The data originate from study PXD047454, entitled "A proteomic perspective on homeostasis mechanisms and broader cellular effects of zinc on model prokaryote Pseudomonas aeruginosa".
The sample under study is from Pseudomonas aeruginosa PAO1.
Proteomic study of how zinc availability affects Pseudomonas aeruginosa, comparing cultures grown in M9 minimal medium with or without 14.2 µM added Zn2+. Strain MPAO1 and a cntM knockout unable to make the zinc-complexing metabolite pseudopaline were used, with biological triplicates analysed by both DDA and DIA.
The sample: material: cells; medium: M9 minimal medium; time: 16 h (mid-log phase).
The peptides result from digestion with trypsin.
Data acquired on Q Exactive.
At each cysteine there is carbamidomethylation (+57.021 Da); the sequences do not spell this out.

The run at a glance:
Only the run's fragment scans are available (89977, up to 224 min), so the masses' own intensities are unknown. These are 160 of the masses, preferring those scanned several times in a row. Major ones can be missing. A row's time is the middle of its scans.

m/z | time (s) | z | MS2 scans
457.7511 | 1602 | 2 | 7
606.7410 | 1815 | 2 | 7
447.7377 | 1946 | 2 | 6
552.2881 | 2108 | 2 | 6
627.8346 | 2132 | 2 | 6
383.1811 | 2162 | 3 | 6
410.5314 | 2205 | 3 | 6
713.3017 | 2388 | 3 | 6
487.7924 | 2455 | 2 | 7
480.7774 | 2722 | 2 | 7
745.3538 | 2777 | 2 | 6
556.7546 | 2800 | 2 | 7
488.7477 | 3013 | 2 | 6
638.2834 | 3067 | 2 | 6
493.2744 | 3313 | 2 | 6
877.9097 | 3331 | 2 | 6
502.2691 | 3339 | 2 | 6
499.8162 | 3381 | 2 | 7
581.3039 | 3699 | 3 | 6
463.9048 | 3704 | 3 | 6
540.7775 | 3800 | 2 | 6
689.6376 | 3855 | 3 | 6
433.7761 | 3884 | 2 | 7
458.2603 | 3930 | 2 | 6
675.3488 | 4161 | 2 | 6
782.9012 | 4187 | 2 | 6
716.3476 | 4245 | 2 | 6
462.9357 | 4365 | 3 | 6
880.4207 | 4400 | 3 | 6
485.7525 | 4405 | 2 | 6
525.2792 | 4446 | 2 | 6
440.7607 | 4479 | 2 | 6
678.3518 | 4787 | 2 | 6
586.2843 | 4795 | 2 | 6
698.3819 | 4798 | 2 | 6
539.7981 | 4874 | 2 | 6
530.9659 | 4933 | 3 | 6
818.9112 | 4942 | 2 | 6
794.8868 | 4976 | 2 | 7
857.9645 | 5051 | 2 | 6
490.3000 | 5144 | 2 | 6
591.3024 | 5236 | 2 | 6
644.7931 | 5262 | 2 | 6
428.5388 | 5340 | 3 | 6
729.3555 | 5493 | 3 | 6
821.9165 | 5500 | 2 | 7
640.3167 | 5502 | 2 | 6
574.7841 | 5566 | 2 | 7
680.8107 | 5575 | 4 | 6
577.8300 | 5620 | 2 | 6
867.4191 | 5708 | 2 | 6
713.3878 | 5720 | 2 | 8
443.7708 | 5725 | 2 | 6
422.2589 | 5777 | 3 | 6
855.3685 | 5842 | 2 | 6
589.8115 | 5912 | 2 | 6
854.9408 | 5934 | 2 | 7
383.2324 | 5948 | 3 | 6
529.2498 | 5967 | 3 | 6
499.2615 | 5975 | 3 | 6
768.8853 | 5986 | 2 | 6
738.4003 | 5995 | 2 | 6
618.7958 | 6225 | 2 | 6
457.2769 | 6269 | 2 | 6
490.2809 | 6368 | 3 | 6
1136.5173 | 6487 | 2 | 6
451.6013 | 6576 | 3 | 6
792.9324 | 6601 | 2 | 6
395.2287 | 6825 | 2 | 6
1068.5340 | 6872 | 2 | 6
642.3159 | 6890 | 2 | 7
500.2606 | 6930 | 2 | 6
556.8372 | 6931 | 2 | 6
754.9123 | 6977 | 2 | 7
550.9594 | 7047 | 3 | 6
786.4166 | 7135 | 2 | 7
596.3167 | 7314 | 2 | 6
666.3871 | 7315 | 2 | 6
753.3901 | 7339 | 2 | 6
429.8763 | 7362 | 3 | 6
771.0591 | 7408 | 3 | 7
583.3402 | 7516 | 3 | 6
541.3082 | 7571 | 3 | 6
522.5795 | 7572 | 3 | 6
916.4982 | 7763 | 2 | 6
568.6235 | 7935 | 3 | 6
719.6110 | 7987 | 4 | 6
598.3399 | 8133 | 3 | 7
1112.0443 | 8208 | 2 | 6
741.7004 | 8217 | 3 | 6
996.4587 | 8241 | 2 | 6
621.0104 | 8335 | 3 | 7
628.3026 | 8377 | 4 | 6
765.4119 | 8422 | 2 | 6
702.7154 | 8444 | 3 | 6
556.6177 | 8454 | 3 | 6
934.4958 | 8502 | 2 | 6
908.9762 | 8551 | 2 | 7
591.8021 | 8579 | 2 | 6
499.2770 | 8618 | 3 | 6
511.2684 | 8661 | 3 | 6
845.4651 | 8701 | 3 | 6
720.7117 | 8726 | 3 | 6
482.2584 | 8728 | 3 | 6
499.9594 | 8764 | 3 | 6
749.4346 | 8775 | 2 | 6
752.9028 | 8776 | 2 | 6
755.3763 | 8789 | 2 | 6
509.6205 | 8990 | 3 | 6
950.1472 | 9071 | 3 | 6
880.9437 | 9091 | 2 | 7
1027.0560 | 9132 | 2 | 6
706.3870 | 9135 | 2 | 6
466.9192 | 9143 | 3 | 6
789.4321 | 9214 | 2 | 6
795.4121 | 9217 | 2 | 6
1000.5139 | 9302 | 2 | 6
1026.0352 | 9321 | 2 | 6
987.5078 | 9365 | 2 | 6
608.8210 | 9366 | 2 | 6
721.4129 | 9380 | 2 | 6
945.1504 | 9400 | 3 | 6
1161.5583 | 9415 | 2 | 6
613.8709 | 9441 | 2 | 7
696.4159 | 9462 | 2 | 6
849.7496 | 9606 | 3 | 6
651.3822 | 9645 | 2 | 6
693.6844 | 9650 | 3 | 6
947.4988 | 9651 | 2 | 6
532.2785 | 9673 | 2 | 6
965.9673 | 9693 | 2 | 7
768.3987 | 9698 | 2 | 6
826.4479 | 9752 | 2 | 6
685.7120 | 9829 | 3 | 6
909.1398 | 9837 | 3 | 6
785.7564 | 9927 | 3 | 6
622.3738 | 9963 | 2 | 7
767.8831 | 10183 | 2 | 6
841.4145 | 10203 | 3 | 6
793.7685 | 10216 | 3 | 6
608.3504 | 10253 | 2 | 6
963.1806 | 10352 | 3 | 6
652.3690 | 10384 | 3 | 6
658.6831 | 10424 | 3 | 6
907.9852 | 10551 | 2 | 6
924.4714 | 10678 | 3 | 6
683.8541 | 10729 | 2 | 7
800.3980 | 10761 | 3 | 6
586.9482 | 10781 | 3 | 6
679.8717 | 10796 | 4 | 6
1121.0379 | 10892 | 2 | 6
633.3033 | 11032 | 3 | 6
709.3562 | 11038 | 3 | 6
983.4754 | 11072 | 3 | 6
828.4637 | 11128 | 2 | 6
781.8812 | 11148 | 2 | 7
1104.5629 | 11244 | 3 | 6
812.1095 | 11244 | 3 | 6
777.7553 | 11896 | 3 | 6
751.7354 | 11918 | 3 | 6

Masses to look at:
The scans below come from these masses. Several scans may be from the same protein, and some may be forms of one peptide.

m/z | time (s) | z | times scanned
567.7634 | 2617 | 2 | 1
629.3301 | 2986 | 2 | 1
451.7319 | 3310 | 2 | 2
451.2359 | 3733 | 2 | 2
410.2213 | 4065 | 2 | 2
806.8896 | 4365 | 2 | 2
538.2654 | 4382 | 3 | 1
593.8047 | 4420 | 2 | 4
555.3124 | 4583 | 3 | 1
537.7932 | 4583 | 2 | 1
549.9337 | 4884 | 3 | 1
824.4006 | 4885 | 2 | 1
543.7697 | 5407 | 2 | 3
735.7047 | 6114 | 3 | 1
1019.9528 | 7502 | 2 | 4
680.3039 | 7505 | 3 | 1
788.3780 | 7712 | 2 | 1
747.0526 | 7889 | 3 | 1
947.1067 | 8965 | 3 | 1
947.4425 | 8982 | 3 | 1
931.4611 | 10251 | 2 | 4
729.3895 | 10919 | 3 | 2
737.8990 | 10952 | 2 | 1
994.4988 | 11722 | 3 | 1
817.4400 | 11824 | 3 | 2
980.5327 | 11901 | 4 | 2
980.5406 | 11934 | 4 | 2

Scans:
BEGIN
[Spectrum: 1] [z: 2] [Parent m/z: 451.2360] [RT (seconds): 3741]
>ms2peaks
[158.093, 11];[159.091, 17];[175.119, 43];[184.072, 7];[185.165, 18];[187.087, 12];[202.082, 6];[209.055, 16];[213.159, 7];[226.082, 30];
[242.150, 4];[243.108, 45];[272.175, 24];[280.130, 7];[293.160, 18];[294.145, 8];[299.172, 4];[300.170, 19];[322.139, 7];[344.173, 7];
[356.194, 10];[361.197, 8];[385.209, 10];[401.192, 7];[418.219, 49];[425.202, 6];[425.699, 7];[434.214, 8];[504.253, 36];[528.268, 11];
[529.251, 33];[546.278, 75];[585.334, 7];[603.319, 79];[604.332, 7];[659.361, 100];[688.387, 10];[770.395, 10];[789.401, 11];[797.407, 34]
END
Peak annotations:
y1	175.119
y2	361.197
y3	418.219
y4	546.278
y5	659.361
b2	243.108
b3	356.194
y1-17	158.093
y2-17	344.173
y3-17	401.192
y4-18	528.268
y4-17	529.251
y6-17	770.395
b2-17	226.082
internal QL	242.150
internal LQG	299.172
W immonium	159.091
Likeliest peptide: NQLQGWR, 99%
Source protein: Probable aldehyde dehydrogenase (PA2378, Q9I1A1)

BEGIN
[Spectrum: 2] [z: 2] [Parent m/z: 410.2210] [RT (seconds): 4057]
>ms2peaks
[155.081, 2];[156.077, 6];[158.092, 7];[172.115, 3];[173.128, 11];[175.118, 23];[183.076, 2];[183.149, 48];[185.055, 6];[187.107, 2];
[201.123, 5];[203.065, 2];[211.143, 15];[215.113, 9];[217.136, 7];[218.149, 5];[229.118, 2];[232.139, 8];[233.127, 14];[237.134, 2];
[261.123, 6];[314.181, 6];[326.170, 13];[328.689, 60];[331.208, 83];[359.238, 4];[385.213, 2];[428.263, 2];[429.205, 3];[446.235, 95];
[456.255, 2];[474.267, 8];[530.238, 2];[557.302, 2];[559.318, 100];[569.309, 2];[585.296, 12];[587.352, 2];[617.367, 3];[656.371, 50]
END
Peak annotations:
y1	175.118
y2	232.139
y3	331.208
y4	446.235
y5	559.318
y6	656.371
y6(2+)	328.689
b2	261.123
y1-17	158.092
y2-17	215.113
y3-17	314.181
y4-17	429.205
a2	233.127
internal PL-28	183.149
internal LD-28	201.123
internal PL	211.143
internal LD	229.118
internal PLD	326.170
Likeliest peptide: YPLDVGR, 99%
Source protein: Probable aldehyde dehydrogenase (PA2378, Q9I1A1)

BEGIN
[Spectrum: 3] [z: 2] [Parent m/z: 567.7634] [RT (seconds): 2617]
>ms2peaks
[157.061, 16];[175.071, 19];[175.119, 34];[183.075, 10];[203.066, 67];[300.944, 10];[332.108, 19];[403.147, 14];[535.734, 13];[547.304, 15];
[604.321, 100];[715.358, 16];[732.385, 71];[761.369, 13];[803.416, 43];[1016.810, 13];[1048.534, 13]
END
Peak annotations:
y1	175.119
y5	547.304
y6	604.321
y7	732.385
y8	803.416
b2	203.066
b3	332.108
b4	403.147
y7-17	715.358
a2	175.071
Likeliest peptide: SDEAQGGMLAR, 99%
Source protein: Chromosome partition protein Smc (smc, Q9I3I6)

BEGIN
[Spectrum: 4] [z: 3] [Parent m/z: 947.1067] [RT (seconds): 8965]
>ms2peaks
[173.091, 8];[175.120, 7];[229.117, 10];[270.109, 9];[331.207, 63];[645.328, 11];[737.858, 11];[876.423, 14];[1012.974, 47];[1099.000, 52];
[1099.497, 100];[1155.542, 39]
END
Peak annotations:
y1	175.120
y3	331.207
y13(2+)	737.858
y15(2+)	876.423
y17(2+)	1012.974
y19(2+)	1099.000
y20(2+)	1155.542
b2	229.117
internal TA	173.091
y19(2+) M+1	1099.497
Likeliest peptide: IDTAELGDSWNYGESPERYPLDVGR, 90%
Source protein: Probable aldehyde dehydrogenase (PA2378, Q9I1A1)

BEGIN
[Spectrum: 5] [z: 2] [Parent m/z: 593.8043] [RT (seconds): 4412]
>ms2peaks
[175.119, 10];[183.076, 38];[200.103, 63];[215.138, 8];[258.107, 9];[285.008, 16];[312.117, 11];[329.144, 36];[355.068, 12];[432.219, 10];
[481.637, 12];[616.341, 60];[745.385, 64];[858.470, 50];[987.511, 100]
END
Peak annotations:
y1	175.119
y3	432.219
y5	616.341
y6	745.385
y7	858.470
y8	987.511
b2	200.103
b3	329.144
b2-17	183.076
b3-17	312.117
internal QE	258.107
Likeliest peptide: AQELEALQER, 99%
Source protein: Chromosome partition protein Smc (smc, Q9I3I6)

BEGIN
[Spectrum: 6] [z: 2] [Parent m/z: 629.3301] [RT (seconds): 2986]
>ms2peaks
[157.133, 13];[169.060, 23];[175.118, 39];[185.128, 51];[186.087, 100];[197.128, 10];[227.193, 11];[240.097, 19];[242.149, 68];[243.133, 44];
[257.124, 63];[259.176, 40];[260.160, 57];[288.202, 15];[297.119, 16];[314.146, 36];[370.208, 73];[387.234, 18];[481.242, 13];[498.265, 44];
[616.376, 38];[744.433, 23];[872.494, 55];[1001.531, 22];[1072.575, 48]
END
Peak annotations:
y1	175.118
y2	288.202
y5	616.376
y6	744.433
y7	872.494
y8	1001.531
y9	1072.575
b2	186.087
b3	257.124
b2-17	169.060
b3-17	240.097
internal QL	242.149
Likeliest peptide: GQAEQQSQLLR, 99%
Source protein: Chromosome partition protein Smc (smc, Q9I3I6)

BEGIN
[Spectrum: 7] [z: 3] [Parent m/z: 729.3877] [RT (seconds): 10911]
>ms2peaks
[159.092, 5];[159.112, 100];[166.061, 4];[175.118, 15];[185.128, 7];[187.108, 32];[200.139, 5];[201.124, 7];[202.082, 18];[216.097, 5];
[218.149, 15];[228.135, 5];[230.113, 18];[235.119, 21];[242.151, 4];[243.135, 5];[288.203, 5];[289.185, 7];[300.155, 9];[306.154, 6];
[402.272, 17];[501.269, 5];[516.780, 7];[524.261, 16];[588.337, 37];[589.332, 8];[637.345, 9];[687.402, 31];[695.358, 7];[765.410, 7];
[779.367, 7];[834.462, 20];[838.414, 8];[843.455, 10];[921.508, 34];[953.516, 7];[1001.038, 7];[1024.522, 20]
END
Peak annotations:
y2	218.149
y3	289.185
y4	402.272
y6	588.337
y7	687.402
y8	834.462
y9	921.508
y16(2+)	843.455
b2	187.108
b5	501.269
b10	1024.522
y2-18	200.139
y2-17	201.124
y10-17(2+)	516.780
a2	159.112
internal AI	185.128
internal SN	202.082
internal QS	216.097
internal NI	228.135
internal PH	235.119
internal IQ	242.151
internal EL	243.135
internal GEL	300.155
internal PHA	306.154
internal PHAFA	524.261
internal PHAFAI	637.345
Likeliest peptide: SVSNIPHAFAIQSFVGELAAK, 99%
Source protein: Probable aldehyde dehydrogenase (PA2378, Q9I1A1)

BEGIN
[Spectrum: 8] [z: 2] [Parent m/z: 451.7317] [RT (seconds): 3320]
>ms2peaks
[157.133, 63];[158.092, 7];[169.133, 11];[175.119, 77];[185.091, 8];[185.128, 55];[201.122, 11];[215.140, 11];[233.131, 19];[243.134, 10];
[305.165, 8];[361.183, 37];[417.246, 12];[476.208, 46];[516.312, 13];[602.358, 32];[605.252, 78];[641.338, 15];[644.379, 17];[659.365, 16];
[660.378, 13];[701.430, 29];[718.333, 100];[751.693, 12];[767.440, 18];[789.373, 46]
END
Peak annotations:
y1	175.119
y3	361.183
y4	476.208
y5	605.252
y6	718.333
y7	789.373
b2	185.128
y1-17	158.092
a2	157.133
internal LE-28	215.140
internal LE	243.134
Likeliest peptide: LALEDADR, 99%
Source protein: Chromosome partition protein Smc (smc, Q9I3I6)

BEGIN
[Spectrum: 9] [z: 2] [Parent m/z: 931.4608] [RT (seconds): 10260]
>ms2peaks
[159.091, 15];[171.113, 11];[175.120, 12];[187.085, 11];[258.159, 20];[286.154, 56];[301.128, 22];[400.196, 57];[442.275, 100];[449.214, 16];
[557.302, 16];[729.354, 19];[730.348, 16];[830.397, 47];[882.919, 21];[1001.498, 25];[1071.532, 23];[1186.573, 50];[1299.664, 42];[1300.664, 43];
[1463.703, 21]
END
Peak annotations:
y1	175.120
y4	442.275
y5	557.302
y7	729.354
y8	830.397
y10	1071.532
y11	1186.573
y12	1299.664
b2	286.154
b3	400.196
a2	258.159
internal WN	301.128
W immonium	159.091
y12 M+1	1300.664
Likeliest peptide: VWNYLDQLTGDDGPIR, 99%
Source protein: N-succinylarginine dihydrolase (astB, O50175)

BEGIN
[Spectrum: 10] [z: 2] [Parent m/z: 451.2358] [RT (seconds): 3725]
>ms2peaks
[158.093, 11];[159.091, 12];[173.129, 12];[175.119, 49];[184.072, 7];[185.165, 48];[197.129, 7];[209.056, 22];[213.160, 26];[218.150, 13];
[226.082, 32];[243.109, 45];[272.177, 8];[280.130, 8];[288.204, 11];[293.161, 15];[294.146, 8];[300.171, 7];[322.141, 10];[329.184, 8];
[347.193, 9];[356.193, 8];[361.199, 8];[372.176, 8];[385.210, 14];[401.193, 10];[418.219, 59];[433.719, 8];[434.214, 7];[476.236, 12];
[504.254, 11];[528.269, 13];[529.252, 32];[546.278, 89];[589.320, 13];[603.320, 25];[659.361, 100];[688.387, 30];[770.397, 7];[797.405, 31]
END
Same precursor as scan 1 and at about the same time. The peaks in common include scan 1's b2, b3, y1, y2, y3, y4 and y5.
Peak annotations:
y1	175.119
y2	361.199
y3	418.219
y4	546.278
y5	659.361
b2	243.109
b3	356.193
y1-17	158.093
y3-17	401.193
y4-18	528.269
y4-17	529.252
y6-17	770.397
b2-17	226.082
W immonium	159.091
Likeliest peptide: NQLQGWR, 99%
Source protein: Probable aldehyde dehydrogenase (PA2378, Q9I1A1)

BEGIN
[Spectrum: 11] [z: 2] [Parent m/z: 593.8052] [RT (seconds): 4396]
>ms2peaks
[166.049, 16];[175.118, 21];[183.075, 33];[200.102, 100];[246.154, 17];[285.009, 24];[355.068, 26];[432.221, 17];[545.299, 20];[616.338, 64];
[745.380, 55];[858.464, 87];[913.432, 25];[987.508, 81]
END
The same precursor as scan 5 and at about the same time. The peaks in common include that scan's b2, y1, y3, y5, y6, y7 and y8.
Peak annotations:
y1	175.118
y3	432.221
y4	545.299
y5	616.338
y6	745.380
y7	858.464
y8	987.508
b2	200.102
b2-17	183.075
Likeliest peptide: AQELEALQER, 99%
Source protein: Chromosome partition protein Smc (smc, Q9I3I6)

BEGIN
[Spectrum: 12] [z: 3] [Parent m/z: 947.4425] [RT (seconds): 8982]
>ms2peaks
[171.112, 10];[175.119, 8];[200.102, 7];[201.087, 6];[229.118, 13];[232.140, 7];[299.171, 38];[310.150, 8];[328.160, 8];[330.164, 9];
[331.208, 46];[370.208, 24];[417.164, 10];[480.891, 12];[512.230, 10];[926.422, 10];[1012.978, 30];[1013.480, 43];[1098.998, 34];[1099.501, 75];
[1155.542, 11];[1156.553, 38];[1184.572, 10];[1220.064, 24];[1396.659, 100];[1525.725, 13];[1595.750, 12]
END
Peak annotations:
y1	175.119
y2	232.140
y3	331.208
y17(2+)	1012.978
y19(2+)	1098.998
y20(2+)	1155.542
y21(2+)	1220.064
b2	229.118
b3	330.164
b5-18	512.230
internal DTAE	417.164
y17(2+) M+1	1013.480
y19(2+) M+1	1099.501
Likeliest peptide: IDTAELGDSWNYGESPERYPLDVGR picked at isotope +1, 90%
Source protein: Probable aldehyde dehydrogenase (PA2378, Q9I1A1)

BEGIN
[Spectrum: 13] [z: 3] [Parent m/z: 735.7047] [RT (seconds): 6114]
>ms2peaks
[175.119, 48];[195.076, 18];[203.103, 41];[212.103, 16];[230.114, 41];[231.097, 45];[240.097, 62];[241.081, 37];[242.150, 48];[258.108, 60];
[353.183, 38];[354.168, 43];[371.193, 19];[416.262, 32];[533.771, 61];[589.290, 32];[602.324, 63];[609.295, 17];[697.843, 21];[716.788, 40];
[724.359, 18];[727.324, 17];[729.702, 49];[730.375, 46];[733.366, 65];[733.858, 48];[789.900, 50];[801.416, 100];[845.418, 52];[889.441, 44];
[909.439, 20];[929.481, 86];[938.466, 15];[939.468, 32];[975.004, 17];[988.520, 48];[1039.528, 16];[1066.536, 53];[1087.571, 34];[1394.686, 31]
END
Peak annotations:
y1	175.119
y3	416.262
y5	602.324
y6	730.375
y7	801.416
y8	929.481
y9	1066.536
y9(2+)	533.771
y12	1394.686
y12(2+)	697.843
y13(2+)	733.366
y14(2+)	789.900
b2	258.108
b3	371.193
y10-17(2+)	589.290
y13-18(2+)	724.359
y15-17(2+)	845.418
y16-17(2+)	909.439
b2-18	240.097
b2-17	241.081
b3-18	353.183
b3-17	354.168
b5-18	609.295
a2	230.114
precursor-18(3+)	729.702
internal LQ	242.150
Likeliest peptide: QELQQLAAEQHQAQGELQR, 99%
Source protein: Chromosome partition protein Smc (smc, Q9I3I6)

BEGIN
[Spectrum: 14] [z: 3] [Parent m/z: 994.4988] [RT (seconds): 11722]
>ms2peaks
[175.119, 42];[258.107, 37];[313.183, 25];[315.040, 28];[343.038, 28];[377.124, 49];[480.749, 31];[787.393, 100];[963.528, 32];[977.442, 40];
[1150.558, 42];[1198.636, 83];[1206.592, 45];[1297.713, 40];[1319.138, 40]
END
Peak annotations:
y1	175.119
y7	787.393
y11	1198.636
y12	1297.713
y22(2+)	1206.592
b3	313.183
internal QE	258.107
Likeliest peptide: ALQEQLAEDGYDLHTVLANLPLDASER, 60% or another sequence or form, 40%
Source protein: Chromosome partition protein Smc (smc, Q9I3I6), if the peptide is right

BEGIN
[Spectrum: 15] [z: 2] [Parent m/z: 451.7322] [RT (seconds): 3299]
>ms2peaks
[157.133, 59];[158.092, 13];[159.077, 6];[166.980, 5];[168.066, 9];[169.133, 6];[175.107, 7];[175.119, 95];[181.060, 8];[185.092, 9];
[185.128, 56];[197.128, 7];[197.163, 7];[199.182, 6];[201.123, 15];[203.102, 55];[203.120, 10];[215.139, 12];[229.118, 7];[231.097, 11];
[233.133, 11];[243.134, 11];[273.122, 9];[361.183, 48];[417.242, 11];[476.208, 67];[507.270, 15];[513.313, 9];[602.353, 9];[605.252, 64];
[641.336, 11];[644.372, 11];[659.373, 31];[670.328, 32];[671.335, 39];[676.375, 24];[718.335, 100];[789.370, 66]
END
Same precursor as scan 8 and at about the same time. Shared peaks include scan 8's b2, y1, y3, y4, y5, y6 and y7.
Peak annotations:
y1	175.119
y3	361.183
y4	476.208
y5	605.252
y6	718.335
y7	789.370
b2	185.128
y1-17	158.092
y2-17	273.122
a2	157.133
internal LE-28	215.139
internal LE	243.134
Likeliest peptide: LALEDADR, 99%
Source protein: Chromosome partition protein Smc (smc, Q9I3I6)

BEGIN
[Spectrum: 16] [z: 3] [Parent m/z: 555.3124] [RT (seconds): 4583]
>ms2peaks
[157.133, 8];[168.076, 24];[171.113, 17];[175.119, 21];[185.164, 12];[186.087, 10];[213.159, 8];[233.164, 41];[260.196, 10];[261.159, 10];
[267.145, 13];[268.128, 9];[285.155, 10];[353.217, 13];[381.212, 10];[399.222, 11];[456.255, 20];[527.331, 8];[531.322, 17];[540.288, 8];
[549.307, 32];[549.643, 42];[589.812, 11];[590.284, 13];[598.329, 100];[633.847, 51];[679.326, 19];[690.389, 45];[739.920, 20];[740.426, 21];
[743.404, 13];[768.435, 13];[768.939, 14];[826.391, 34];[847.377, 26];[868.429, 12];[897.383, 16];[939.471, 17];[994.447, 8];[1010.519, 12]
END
Peak annotations:
y1	175.119
y5	531.322
y7	743.404
y11(2+)	598.329
y12(2+)	633.847
y13(2+)	690.389
y14(2+)	739.920
y15(2+)	768.435
b2	186.087
b3	285.155
y11-17(2+)	589.812
b2-18	168.076
b3-18	267.145
b3-17	268.128
b4-17	381.212
precursor-18(3+)	549.307
internal VL-28	185.164
internal VL	213.159
precursor-18(3+) M+1	549.643
y14(2+) M+1	740.426
y15(2+) M+1	768.939
Likeliest peptide: QGVLAPQARPDTAALR, 99%
Source protein: N-succinylarginine dihydrolase (astB, O50175)

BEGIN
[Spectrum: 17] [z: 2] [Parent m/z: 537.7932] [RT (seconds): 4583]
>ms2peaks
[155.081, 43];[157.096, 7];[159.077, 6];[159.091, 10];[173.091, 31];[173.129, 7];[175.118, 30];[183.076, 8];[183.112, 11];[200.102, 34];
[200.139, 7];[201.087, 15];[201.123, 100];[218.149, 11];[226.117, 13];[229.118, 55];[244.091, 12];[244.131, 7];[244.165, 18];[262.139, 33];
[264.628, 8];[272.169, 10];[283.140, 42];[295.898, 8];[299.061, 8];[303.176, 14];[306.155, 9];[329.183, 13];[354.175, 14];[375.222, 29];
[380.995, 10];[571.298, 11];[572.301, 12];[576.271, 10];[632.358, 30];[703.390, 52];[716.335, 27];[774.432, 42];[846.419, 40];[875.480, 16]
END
Peak annotations:
y2	262.139
y3	375.222
y6	632.358
y7	703.390
y8	774.432
y9	875.480
b3	200.102
y2-18	244.131
b4-18	283.140
b5-18	354.175
internal AGSL	329.183
Likeliest peptide: GAATAAGSLLDK, 99%
Source protein: Chromosome partition protein Smc (smc, Q9I3I6)

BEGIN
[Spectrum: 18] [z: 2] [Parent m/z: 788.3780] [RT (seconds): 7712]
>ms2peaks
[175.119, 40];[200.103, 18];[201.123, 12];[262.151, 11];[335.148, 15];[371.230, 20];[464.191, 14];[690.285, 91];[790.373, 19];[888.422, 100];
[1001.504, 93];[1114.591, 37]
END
Peak annotations:
y1	175.119
y2	335.148
y3	464.191
y5	690.285
y7	888.422
y8	1001.504
y9	1114.591
Likeliest peptide: ADGSMLLVVPEECR, 99%
Source protein: N-succinylarginine dihydrolase (astB, O50175)

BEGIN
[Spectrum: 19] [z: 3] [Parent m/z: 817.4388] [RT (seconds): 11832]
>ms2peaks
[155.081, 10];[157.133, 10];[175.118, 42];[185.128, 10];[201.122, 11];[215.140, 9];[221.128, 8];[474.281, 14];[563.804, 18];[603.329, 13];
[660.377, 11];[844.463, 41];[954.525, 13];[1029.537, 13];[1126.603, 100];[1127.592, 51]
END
Peak annotations:
y1	175.118
y3	474.281
y4	603.329
y7	844.463
y9	1029.537
y10	1126.603
y10(2+)	563.804
b2	185.128
b9	954.525
a2	157.133
internal PG	155.081
internal SL	201.122
Likeliest peptide: IASLEALQQAALDPGQGALEWLR, 90%
Source protein: Chromosome partition protein Smc (smc, Q9I3I6)

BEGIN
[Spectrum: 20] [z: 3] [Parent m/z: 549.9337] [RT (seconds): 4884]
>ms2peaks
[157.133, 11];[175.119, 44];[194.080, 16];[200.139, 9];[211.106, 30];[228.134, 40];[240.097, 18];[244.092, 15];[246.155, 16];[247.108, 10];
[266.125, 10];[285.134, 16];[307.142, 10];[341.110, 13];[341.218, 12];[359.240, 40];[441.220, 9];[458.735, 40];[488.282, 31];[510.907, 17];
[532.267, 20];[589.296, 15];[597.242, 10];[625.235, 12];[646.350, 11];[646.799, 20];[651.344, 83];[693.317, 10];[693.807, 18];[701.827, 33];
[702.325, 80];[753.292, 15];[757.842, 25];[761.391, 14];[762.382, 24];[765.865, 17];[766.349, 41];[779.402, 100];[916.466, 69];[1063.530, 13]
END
Peak annotations:
y1	175.119
y2	246.155
y3	359.240
y4	488.282
y5	651.344
y6	779.402
y7	916.466
y7(2+)	458.735
y8	1063.530
y8(2+)	532.267
y9(2+)	589.296
y10(2+)	646.799
b2	228.134
b11(2+)	701.827
y6-18	761.391
y6-17	762.382
y11-17(2+)	702.325
y12-17(2+)	766.349
b2-17	211.106
a2	200.139
internal QD	244.092
internal HQ	266.125
internal FH	285.134
Likeliest peptide: VQQDNFHQYELAR, 99%
Source protein: Probable aldehyde dehydrogenase (PA2378, Q9I1A1)

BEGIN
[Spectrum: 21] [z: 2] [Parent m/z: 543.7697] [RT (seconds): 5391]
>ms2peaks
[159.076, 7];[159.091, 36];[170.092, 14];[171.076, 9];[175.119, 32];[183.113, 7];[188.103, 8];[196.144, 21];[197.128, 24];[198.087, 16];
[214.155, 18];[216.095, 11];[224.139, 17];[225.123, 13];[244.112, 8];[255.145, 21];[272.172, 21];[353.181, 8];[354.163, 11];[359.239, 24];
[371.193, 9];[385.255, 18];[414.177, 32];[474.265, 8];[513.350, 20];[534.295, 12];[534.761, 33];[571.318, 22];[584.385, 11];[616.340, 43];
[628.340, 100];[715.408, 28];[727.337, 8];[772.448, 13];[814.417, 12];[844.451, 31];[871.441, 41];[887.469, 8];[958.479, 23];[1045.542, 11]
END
Peak annotations:
y1	175.119
y2	272.172
y3	385.255
y5	571.318
y6	628.340
y7	814.417
y8	871.441
y9	958.479
b2	216.095
y2-17	255.145
b2-18	198.087
a2	188.103
precursor-18(2+)	534.761
W immonium	159.091
Likeliest peptide: QSGWGGELPR, 99%
Source protein: Probable aldehyde dehydrogenase (PA2378, Q9I1A1)
Further peaks fit a co-eluting peptide: QLEVAADALR [z=2] - y3 359.239, b3 371.193, y4 474.265, y6 616.340, y7 715.408, y8 844.451

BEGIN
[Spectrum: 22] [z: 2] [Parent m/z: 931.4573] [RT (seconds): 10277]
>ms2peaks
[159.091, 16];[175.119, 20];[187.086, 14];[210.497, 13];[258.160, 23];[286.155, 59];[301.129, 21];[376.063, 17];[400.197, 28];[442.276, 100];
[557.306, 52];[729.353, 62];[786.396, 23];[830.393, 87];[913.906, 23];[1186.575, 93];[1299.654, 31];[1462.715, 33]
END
Same precursor as scan 9 and at about the same time. Recurring here: scan 9's b3, y1, y4, y5, y7, y8, y11 and y12.
Peak annotations:
y1	175.119
y4	442.276
y5	557.306
y7	729.353
y8	830.393
y11	1186.575
y12	1299.654
y13	1462.715
b2	286.155
b3	400.197
a2	258.160
internal WN	301.129
W immonium	159.091
Likeliest peptide: VWNYLDQLTGDDGPIR, 99%
Source protein: N-succinylarginine dihydrolase (astB, O50175)

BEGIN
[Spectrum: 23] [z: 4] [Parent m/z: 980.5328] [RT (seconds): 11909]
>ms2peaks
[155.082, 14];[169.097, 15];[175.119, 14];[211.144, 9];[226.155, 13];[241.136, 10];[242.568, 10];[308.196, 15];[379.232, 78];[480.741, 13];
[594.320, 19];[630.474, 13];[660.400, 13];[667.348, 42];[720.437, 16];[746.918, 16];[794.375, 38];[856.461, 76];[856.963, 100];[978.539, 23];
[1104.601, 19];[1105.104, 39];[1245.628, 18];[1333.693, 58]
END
Peak annotations:
y6	594.320
y13	1333.693
y13(2+)	667.348
y17(2+)	856.461
b7	720.437
b23(2+)	1104.601
internal PPI	308.196
internal PPIA	379.232
y17(2+) M+1	856.963
b23(2+) M+1	1105.104
Likeliest peptide: AVSVHLLKPDGDLPLGGVGEPGVPPIAPALCNAIFAATGK, 60% or another sequence or form, 40%
Source protein: Probable aldehyde dehydrogenase (PA2378, Q9I1A1), if the peptide is right

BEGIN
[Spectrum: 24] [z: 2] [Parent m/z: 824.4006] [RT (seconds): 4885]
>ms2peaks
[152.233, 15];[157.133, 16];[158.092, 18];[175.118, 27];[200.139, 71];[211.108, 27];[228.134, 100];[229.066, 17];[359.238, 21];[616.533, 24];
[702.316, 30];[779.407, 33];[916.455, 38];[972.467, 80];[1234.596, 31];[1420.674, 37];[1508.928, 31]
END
Same neutral mass as scan 20, in a different charge state and at about the same time. Shared peaks include that scan's b2, y1, y3, y6 and y7.
Peak annotations:
y1	175.118
y3	359.238
y6	779.407
y7	916.455
y11	1420.674
b2	228.134
y1-17	158.092
y11-17(2+)	702.316
b2-17	211.108
a2	200.139
Likeliest peptide: VQQDNFHQYELAR, 90%
Source protein: Probable aldehyde dehydrogenase (PA2378, Q9I1A1)

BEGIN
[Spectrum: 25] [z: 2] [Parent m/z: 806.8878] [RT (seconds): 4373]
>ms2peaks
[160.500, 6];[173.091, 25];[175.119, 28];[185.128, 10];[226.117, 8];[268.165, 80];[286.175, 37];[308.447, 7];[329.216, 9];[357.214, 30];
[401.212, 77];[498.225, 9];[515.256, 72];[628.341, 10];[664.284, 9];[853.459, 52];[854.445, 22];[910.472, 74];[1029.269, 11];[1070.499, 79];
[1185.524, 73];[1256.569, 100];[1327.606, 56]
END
Peak annotations:
y1	175.119
y3	401.212
y4	515.256
y5	628.341
y7	853.459
y8	910.472
y9	1070.499
y10	1185.524
y11	1256.569
y12	1327.606
b2	173.091
b3	286.175
b4	357.214
y4-17	498.225
b3-18	268.165
a4	329.216
internal IA	185.128
internal PQ	226.117
Likeliest peptide: ATIAADCGPQINPER, 99%
Source protein: Probable aldehyde dehydrogenase (PA2378, Q9I1A1)

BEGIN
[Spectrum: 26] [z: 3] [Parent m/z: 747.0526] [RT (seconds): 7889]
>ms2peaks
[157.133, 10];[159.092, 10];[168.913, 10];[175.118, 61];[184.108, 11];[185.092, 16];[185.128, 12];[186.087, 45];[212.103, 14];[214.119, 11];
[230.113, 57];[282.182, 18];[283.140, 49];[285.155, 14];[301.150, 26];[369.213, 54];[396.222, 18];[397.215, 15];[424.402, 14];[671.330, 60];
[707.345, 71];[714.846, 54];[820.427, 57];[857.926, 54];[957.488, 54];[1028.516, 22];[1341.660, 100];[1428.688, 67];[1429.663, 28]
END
Peak annotations:
y1	175.118
y6	707.345
y7	820.427
y8	957.488
y9	1028.516
y12	1341.660
y12(2+)	671.330
y13	1428.688
y13(2+)	714.846
b2	230.113
b3	301.150
b2-18	212.103
b3-18	283.140
b4-18	396.222
internal AL-28	157.133
internal SP	185.092
internal AL	185.128
internal AN	186.087
internal NV	214.119
internal ANV	285.155
Likeliest peptide: QTALIANVSPSEAHLGQAFER, 90%
Source protein: UbiH protein (ubiH, Q9HTW7)

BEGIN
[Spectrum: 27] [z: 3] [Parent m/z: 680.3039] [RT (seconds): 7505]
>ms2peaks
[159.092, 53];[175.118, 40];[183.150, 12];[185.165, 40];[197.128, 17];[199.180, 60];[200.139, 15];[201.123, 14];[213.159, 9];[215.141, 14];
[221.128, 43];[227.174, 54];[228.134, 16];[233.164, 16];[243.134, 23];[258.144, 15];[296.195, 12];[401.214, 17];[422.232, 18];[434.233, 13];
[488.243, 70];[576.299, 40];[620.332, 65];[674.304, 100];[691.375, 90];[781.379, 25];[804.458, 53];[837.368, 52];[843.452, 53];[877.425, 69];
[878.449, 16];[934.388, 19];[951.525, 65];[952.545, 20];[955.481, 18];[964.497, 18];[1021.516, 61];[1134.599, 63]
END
Peak annotations:
y1	175.118
y3	401.214
y4	488.243
y6	674.304
y7	837.368
y8-17	934.388
a2	201.123
W immonium	159.092
Likeliest peptide: IDTAELGDSWNYGESPER, 90%
Source protein: Probable aldehyde dehydrogenase (PA2378, Q9I1A1)
Further peaks fit a co-eluting peptide: NIAQHAQNPLFIASVSATR [z=3] - b2 228.134, y4 434.233, y6 620.332, y8 804.458, b8 877.425, y9 951.525

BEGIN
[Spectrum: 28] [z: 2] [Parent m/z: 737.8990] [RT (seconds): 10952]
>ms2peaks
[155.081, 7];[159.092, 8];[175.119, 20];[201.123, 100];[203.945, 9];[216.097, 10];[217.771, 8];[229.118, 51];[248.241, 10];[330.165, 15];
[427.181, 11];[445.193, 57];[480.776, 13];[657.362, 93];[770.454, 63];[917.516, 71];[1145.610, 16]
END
Peak annotations:
y1	175.119
y7	657.362
y8	770.454
y9	917.516
b2	229.118
b3	330.165
b4	445.193
b4-18	427.181
a2	201.123
internal GP	155.081
internal GTG	216.097
Likeliest peptide: DITDIFLGTGLGPR, 99%
Source protein: Chromosome partition protein Smc (smc, Q9I3I6)

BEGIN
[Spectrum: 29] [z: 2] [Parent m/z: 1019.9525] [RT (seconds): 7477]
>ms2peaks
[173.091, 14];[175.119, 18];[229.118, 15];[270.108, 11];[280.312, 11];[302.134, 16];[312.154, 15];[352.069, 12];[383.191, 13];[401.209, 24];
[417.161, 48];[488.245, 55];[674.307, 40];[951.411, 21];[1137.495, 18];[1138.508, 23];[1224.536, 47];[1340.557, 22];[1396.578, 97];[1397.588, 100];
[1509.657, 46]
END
Same neutral mass as scan 27, at another charge and at about the same time. Shared peaks include that scan's y1, y4 and y6.
Peak annotations:
y1	175.119
y4	488.245
y6	674.307
y8	951.411
y9	1137.495
y10	1224.536
y12	1396.578
y13	1509.657
b2	229.118
b4	401.209
b3-18	312.154
b4-18	383.191
internal TA	173.091
internal TAE	302.134
internal DTAE	417.161
y12 M+1	1397.588
Likeliest peptide: IDTAELGDSWNYGESPER, 99%
Source protein: Probable aldehyde dehydrogenase (PA2378, Q9I1A1)

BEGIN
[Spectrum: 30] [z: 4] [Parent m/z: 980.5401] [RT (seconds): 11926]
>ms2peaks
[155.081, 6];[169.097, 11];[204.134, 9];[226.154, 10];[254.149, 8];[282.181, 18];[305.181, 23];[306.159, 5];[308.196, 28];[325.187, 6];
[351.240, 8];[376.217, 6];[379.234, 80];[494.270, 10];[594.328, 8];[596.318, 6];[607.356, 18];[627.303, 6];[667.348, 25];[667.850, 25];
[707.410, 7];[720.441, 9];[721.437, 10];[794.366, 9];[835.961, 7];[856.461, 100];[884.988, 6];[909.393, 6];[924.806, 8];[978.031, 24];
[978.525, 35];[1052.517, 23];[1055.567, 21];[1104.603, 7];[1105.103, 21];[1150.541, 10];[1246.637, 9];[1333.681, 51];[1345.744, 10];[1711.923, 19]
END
Peak annotations:
y2	204.134
y3	305.181
y4	376.217
y6	594.328
y7	707.410
y10	1052.517
y13	1333.681
y13(2+)	667.348
y17	1711.923
y17(2+)	856.461
b5	494.270
b6	607.356
b7	720.441
b13	1345.744
b20(2+)	978.031
b23(2+)	1104.603
internal PG	155.081
internal AP	169.097
internal KP	226.154
internal PGV	254.149
internal PIA	282.181
internal PPI	308.196
internal PLGG	325.187
internal PPIA	379.234
y13(2+) M+1	667.850
b20(2+) M+1	978.525
Likeliest peptide: AVSVHLLKPDGDLPLGGVGEPGVPPIAPALCNAIFAATGK, 90%
Source protein: Probable aldehyde dehydrogenase (PA2378, Q9I1A1)

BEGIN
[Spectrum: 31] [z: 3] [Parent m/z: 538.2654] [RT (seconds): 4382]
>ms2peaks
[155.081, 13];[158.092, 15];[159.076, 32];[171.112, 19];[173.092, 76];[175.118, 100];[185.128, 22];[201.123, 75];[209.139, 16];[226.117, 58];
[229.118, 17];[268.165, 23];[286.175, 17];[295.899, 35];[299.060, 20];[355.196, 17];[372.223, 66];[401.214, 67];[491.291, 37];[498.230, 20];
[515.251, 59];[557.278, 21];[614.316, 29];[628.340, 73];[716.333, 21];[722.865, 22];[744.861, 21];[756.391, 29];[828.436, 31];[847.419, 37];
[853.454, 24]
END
The same neutral mass as scan 25, at another charge and at about the same time. The peaks in common include that scan's b2, b3, y1, y3, y4, y5 and y7.
Peak annotations:
y1	175.118
y3	401.214
y4	515.251
y5	628.340
y6	756.391
y7	853.454
b2	173.092
b3	286.175
y1-17	158.092
y4-17	498.230
b2-18	155.081
b3-18	268.165
internal IA	185.128
internal PQ	226.117
Likeliest peptide: ATIAADCGPQINPER, 99%
Source protein: Probable aldehyde dehydrogenase (PA2378, Q9I1A1)

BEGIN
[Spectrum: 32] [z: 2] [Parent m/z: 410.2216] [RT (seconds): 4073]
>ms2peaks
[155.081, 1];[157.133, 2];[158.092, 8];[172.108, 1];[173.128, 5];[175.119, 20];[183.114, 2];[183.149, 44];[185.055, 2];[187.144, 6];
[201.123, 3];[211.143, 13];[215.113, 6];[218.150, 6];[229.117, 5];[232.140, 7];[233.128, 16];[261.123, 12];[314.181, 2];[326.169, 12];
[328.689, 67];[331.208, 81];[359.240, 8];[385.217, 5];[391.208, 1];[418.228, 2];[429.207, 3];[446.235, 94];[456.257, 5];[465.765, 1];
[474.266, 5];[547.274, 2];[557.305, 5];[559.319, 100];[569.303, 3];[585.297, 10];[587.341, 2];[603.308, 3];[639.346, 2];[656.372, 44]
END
The same precursor as scan 2 and at about the same time. Shared peaks include that scan's b2, y1, y2, y3, y4, y5, y6 and y6(2+).
Peak annotations:
y1	175.119
y2	232.140
y3	331.208
y4	446.235
y5	559.319
y6	656.372
y6(2+)	328.689
b2	261.123
y1-17	158.092
y2-17	215.113
y3-17	314.181
y4-17	429.207
y6-17	639.346
a2	233.128
internal PL-28	183.149
internal LD-28	201.123
internal PL	211.143
internal LD	229.117
internal PLD	326.169
Likeliest peptide: YPLDVGR, 99%
Source protein: Probable aldehyde dehydrogenase (PA2378, Q9I1A1)

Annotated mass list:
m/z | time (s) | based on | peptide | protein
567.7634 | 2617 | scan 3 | SDEAQGGMLAR | smc
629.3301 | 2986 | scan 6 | GQAEQQSQLLR | smc
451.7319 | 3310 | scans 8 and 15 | LALEDADR | smc
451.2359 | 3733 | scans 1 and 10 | NQLQGWR | Probable aldehyde dehydrogenase (Q9I1A1)
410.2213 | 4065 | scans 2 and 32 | YPLDVGR | Probable aldehyde dehydrogenase (Q9I1A1)
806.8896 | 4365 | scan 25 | ATIAADCGPQINPER | Probable aldehyde dehydrogenase (Q9I1A1)
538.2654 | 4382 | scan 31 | ATIAADCGPQINPER | Probable aldehyde dehydrogenase (Q9I1A1)
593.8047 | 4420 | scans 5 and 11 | AQELEALQER | smc
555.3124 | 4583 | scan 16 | QGVLAPQARPDTAALR | astB
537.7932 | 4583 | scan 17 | GAATAAGSLLDK | smc
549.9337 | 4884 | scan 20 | VQQDNFHQYELAR | Probable aldehyde dehydrogenase (Q9I1A1)
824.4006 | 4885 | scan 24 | VQQDNFHQYELAR | Probable aldehyde dehydrogenase (Q9I1A1)
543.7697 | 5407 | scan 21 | QSGWGGELPR | Probable aldehyde dehydrogenase (Q9I1A1)
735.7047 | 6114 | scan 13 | QELQQLAAEQHQAQGELQR | smc
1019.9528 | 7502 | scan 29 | IDTAELGDSWNYGESPER | Probable aldehyde dehydrogenase (Q9I1A1)
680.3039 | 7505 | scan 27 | IDTAELGDSWNYGESPER | Probable aldehyde dehydrogenase (Q9I1A1)
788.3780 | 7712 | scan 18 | ADGSMLLVVPEECR | astB
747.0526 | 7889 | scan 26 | QTALIANVSPSEAHLGQAFER | ubiH
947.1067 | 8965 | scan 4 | IDTAELGDSWNYGESPERYPLDVGR | Probable aldehyde dehydrogenase (Q9I1A1)
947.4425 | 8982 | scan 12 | IDTAELGDSWNYGESPERYPLDVGR picked at isotope +1 | Probable aldehyde dehydrogenase (Q9I1A1)
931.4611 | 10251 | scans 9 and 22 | VWNYLDQLTGDDGPIR | astB
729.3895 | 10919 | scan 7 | SVSNIPHAFAIQSFVGELAAK | Probable aldehyde dehydrogenase (Q9I1A1)
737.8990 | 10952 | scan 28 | DITDIFLGTGLGPR | smc
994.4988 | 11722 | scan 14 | ALQEQLAEDGYDLHTVLANLPLDASER (uncertain) | smc, if the peptide is right
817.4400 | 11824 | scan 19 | IASLEALQQAALDPGQGALEWLR | smc
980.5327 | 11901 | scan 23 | AVSVHLLKPDGDLPLGGVGEPGVPPIAPALCNAIFAATGK (uncertain) | Probable aldehyde dehydrogenase (Q9I1A1), if the peptide is right
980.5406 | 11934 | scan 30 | AVSVHLLKPDGDLPLGGVGEPGVPPIAPALCNAIFAATGK | Probable aldehyde dehydrogenase (Q9I1A1)

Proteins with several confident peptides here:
- Scans 1, 2, 4, 7, 10, 12, 20, 21, 24, 25, 27, 29, 30, 31 and 32: 9 peptides of Probable aldehyde dehydrogenase (PA2378, Q9I1A1). These scans cover residues 536-556, 575-599, 610-619, 654-668, 696-708, 715-754 and 763-769 of its 771 residues. Scan 23 may belong here too.
- Scans 3, 5, 6, 8, 11, 13, 15, 17, 19 and 28: 8 peptides of Chromosome partition protein Smc (smc, Q9I3I6). These scans cover residues 126-139, 471-489, 494-516, 577-588, 642-662, 871-878 and 888-898 of its 1162 residues. Scan 14 may belong here too.
- Scans 9, 16, 18 and 22: 3 peptides of N-succinylarginine dihydrolase (astB, O50175). These scans cover residues 59-74, 319-332 and 337-352 of its 448 residues.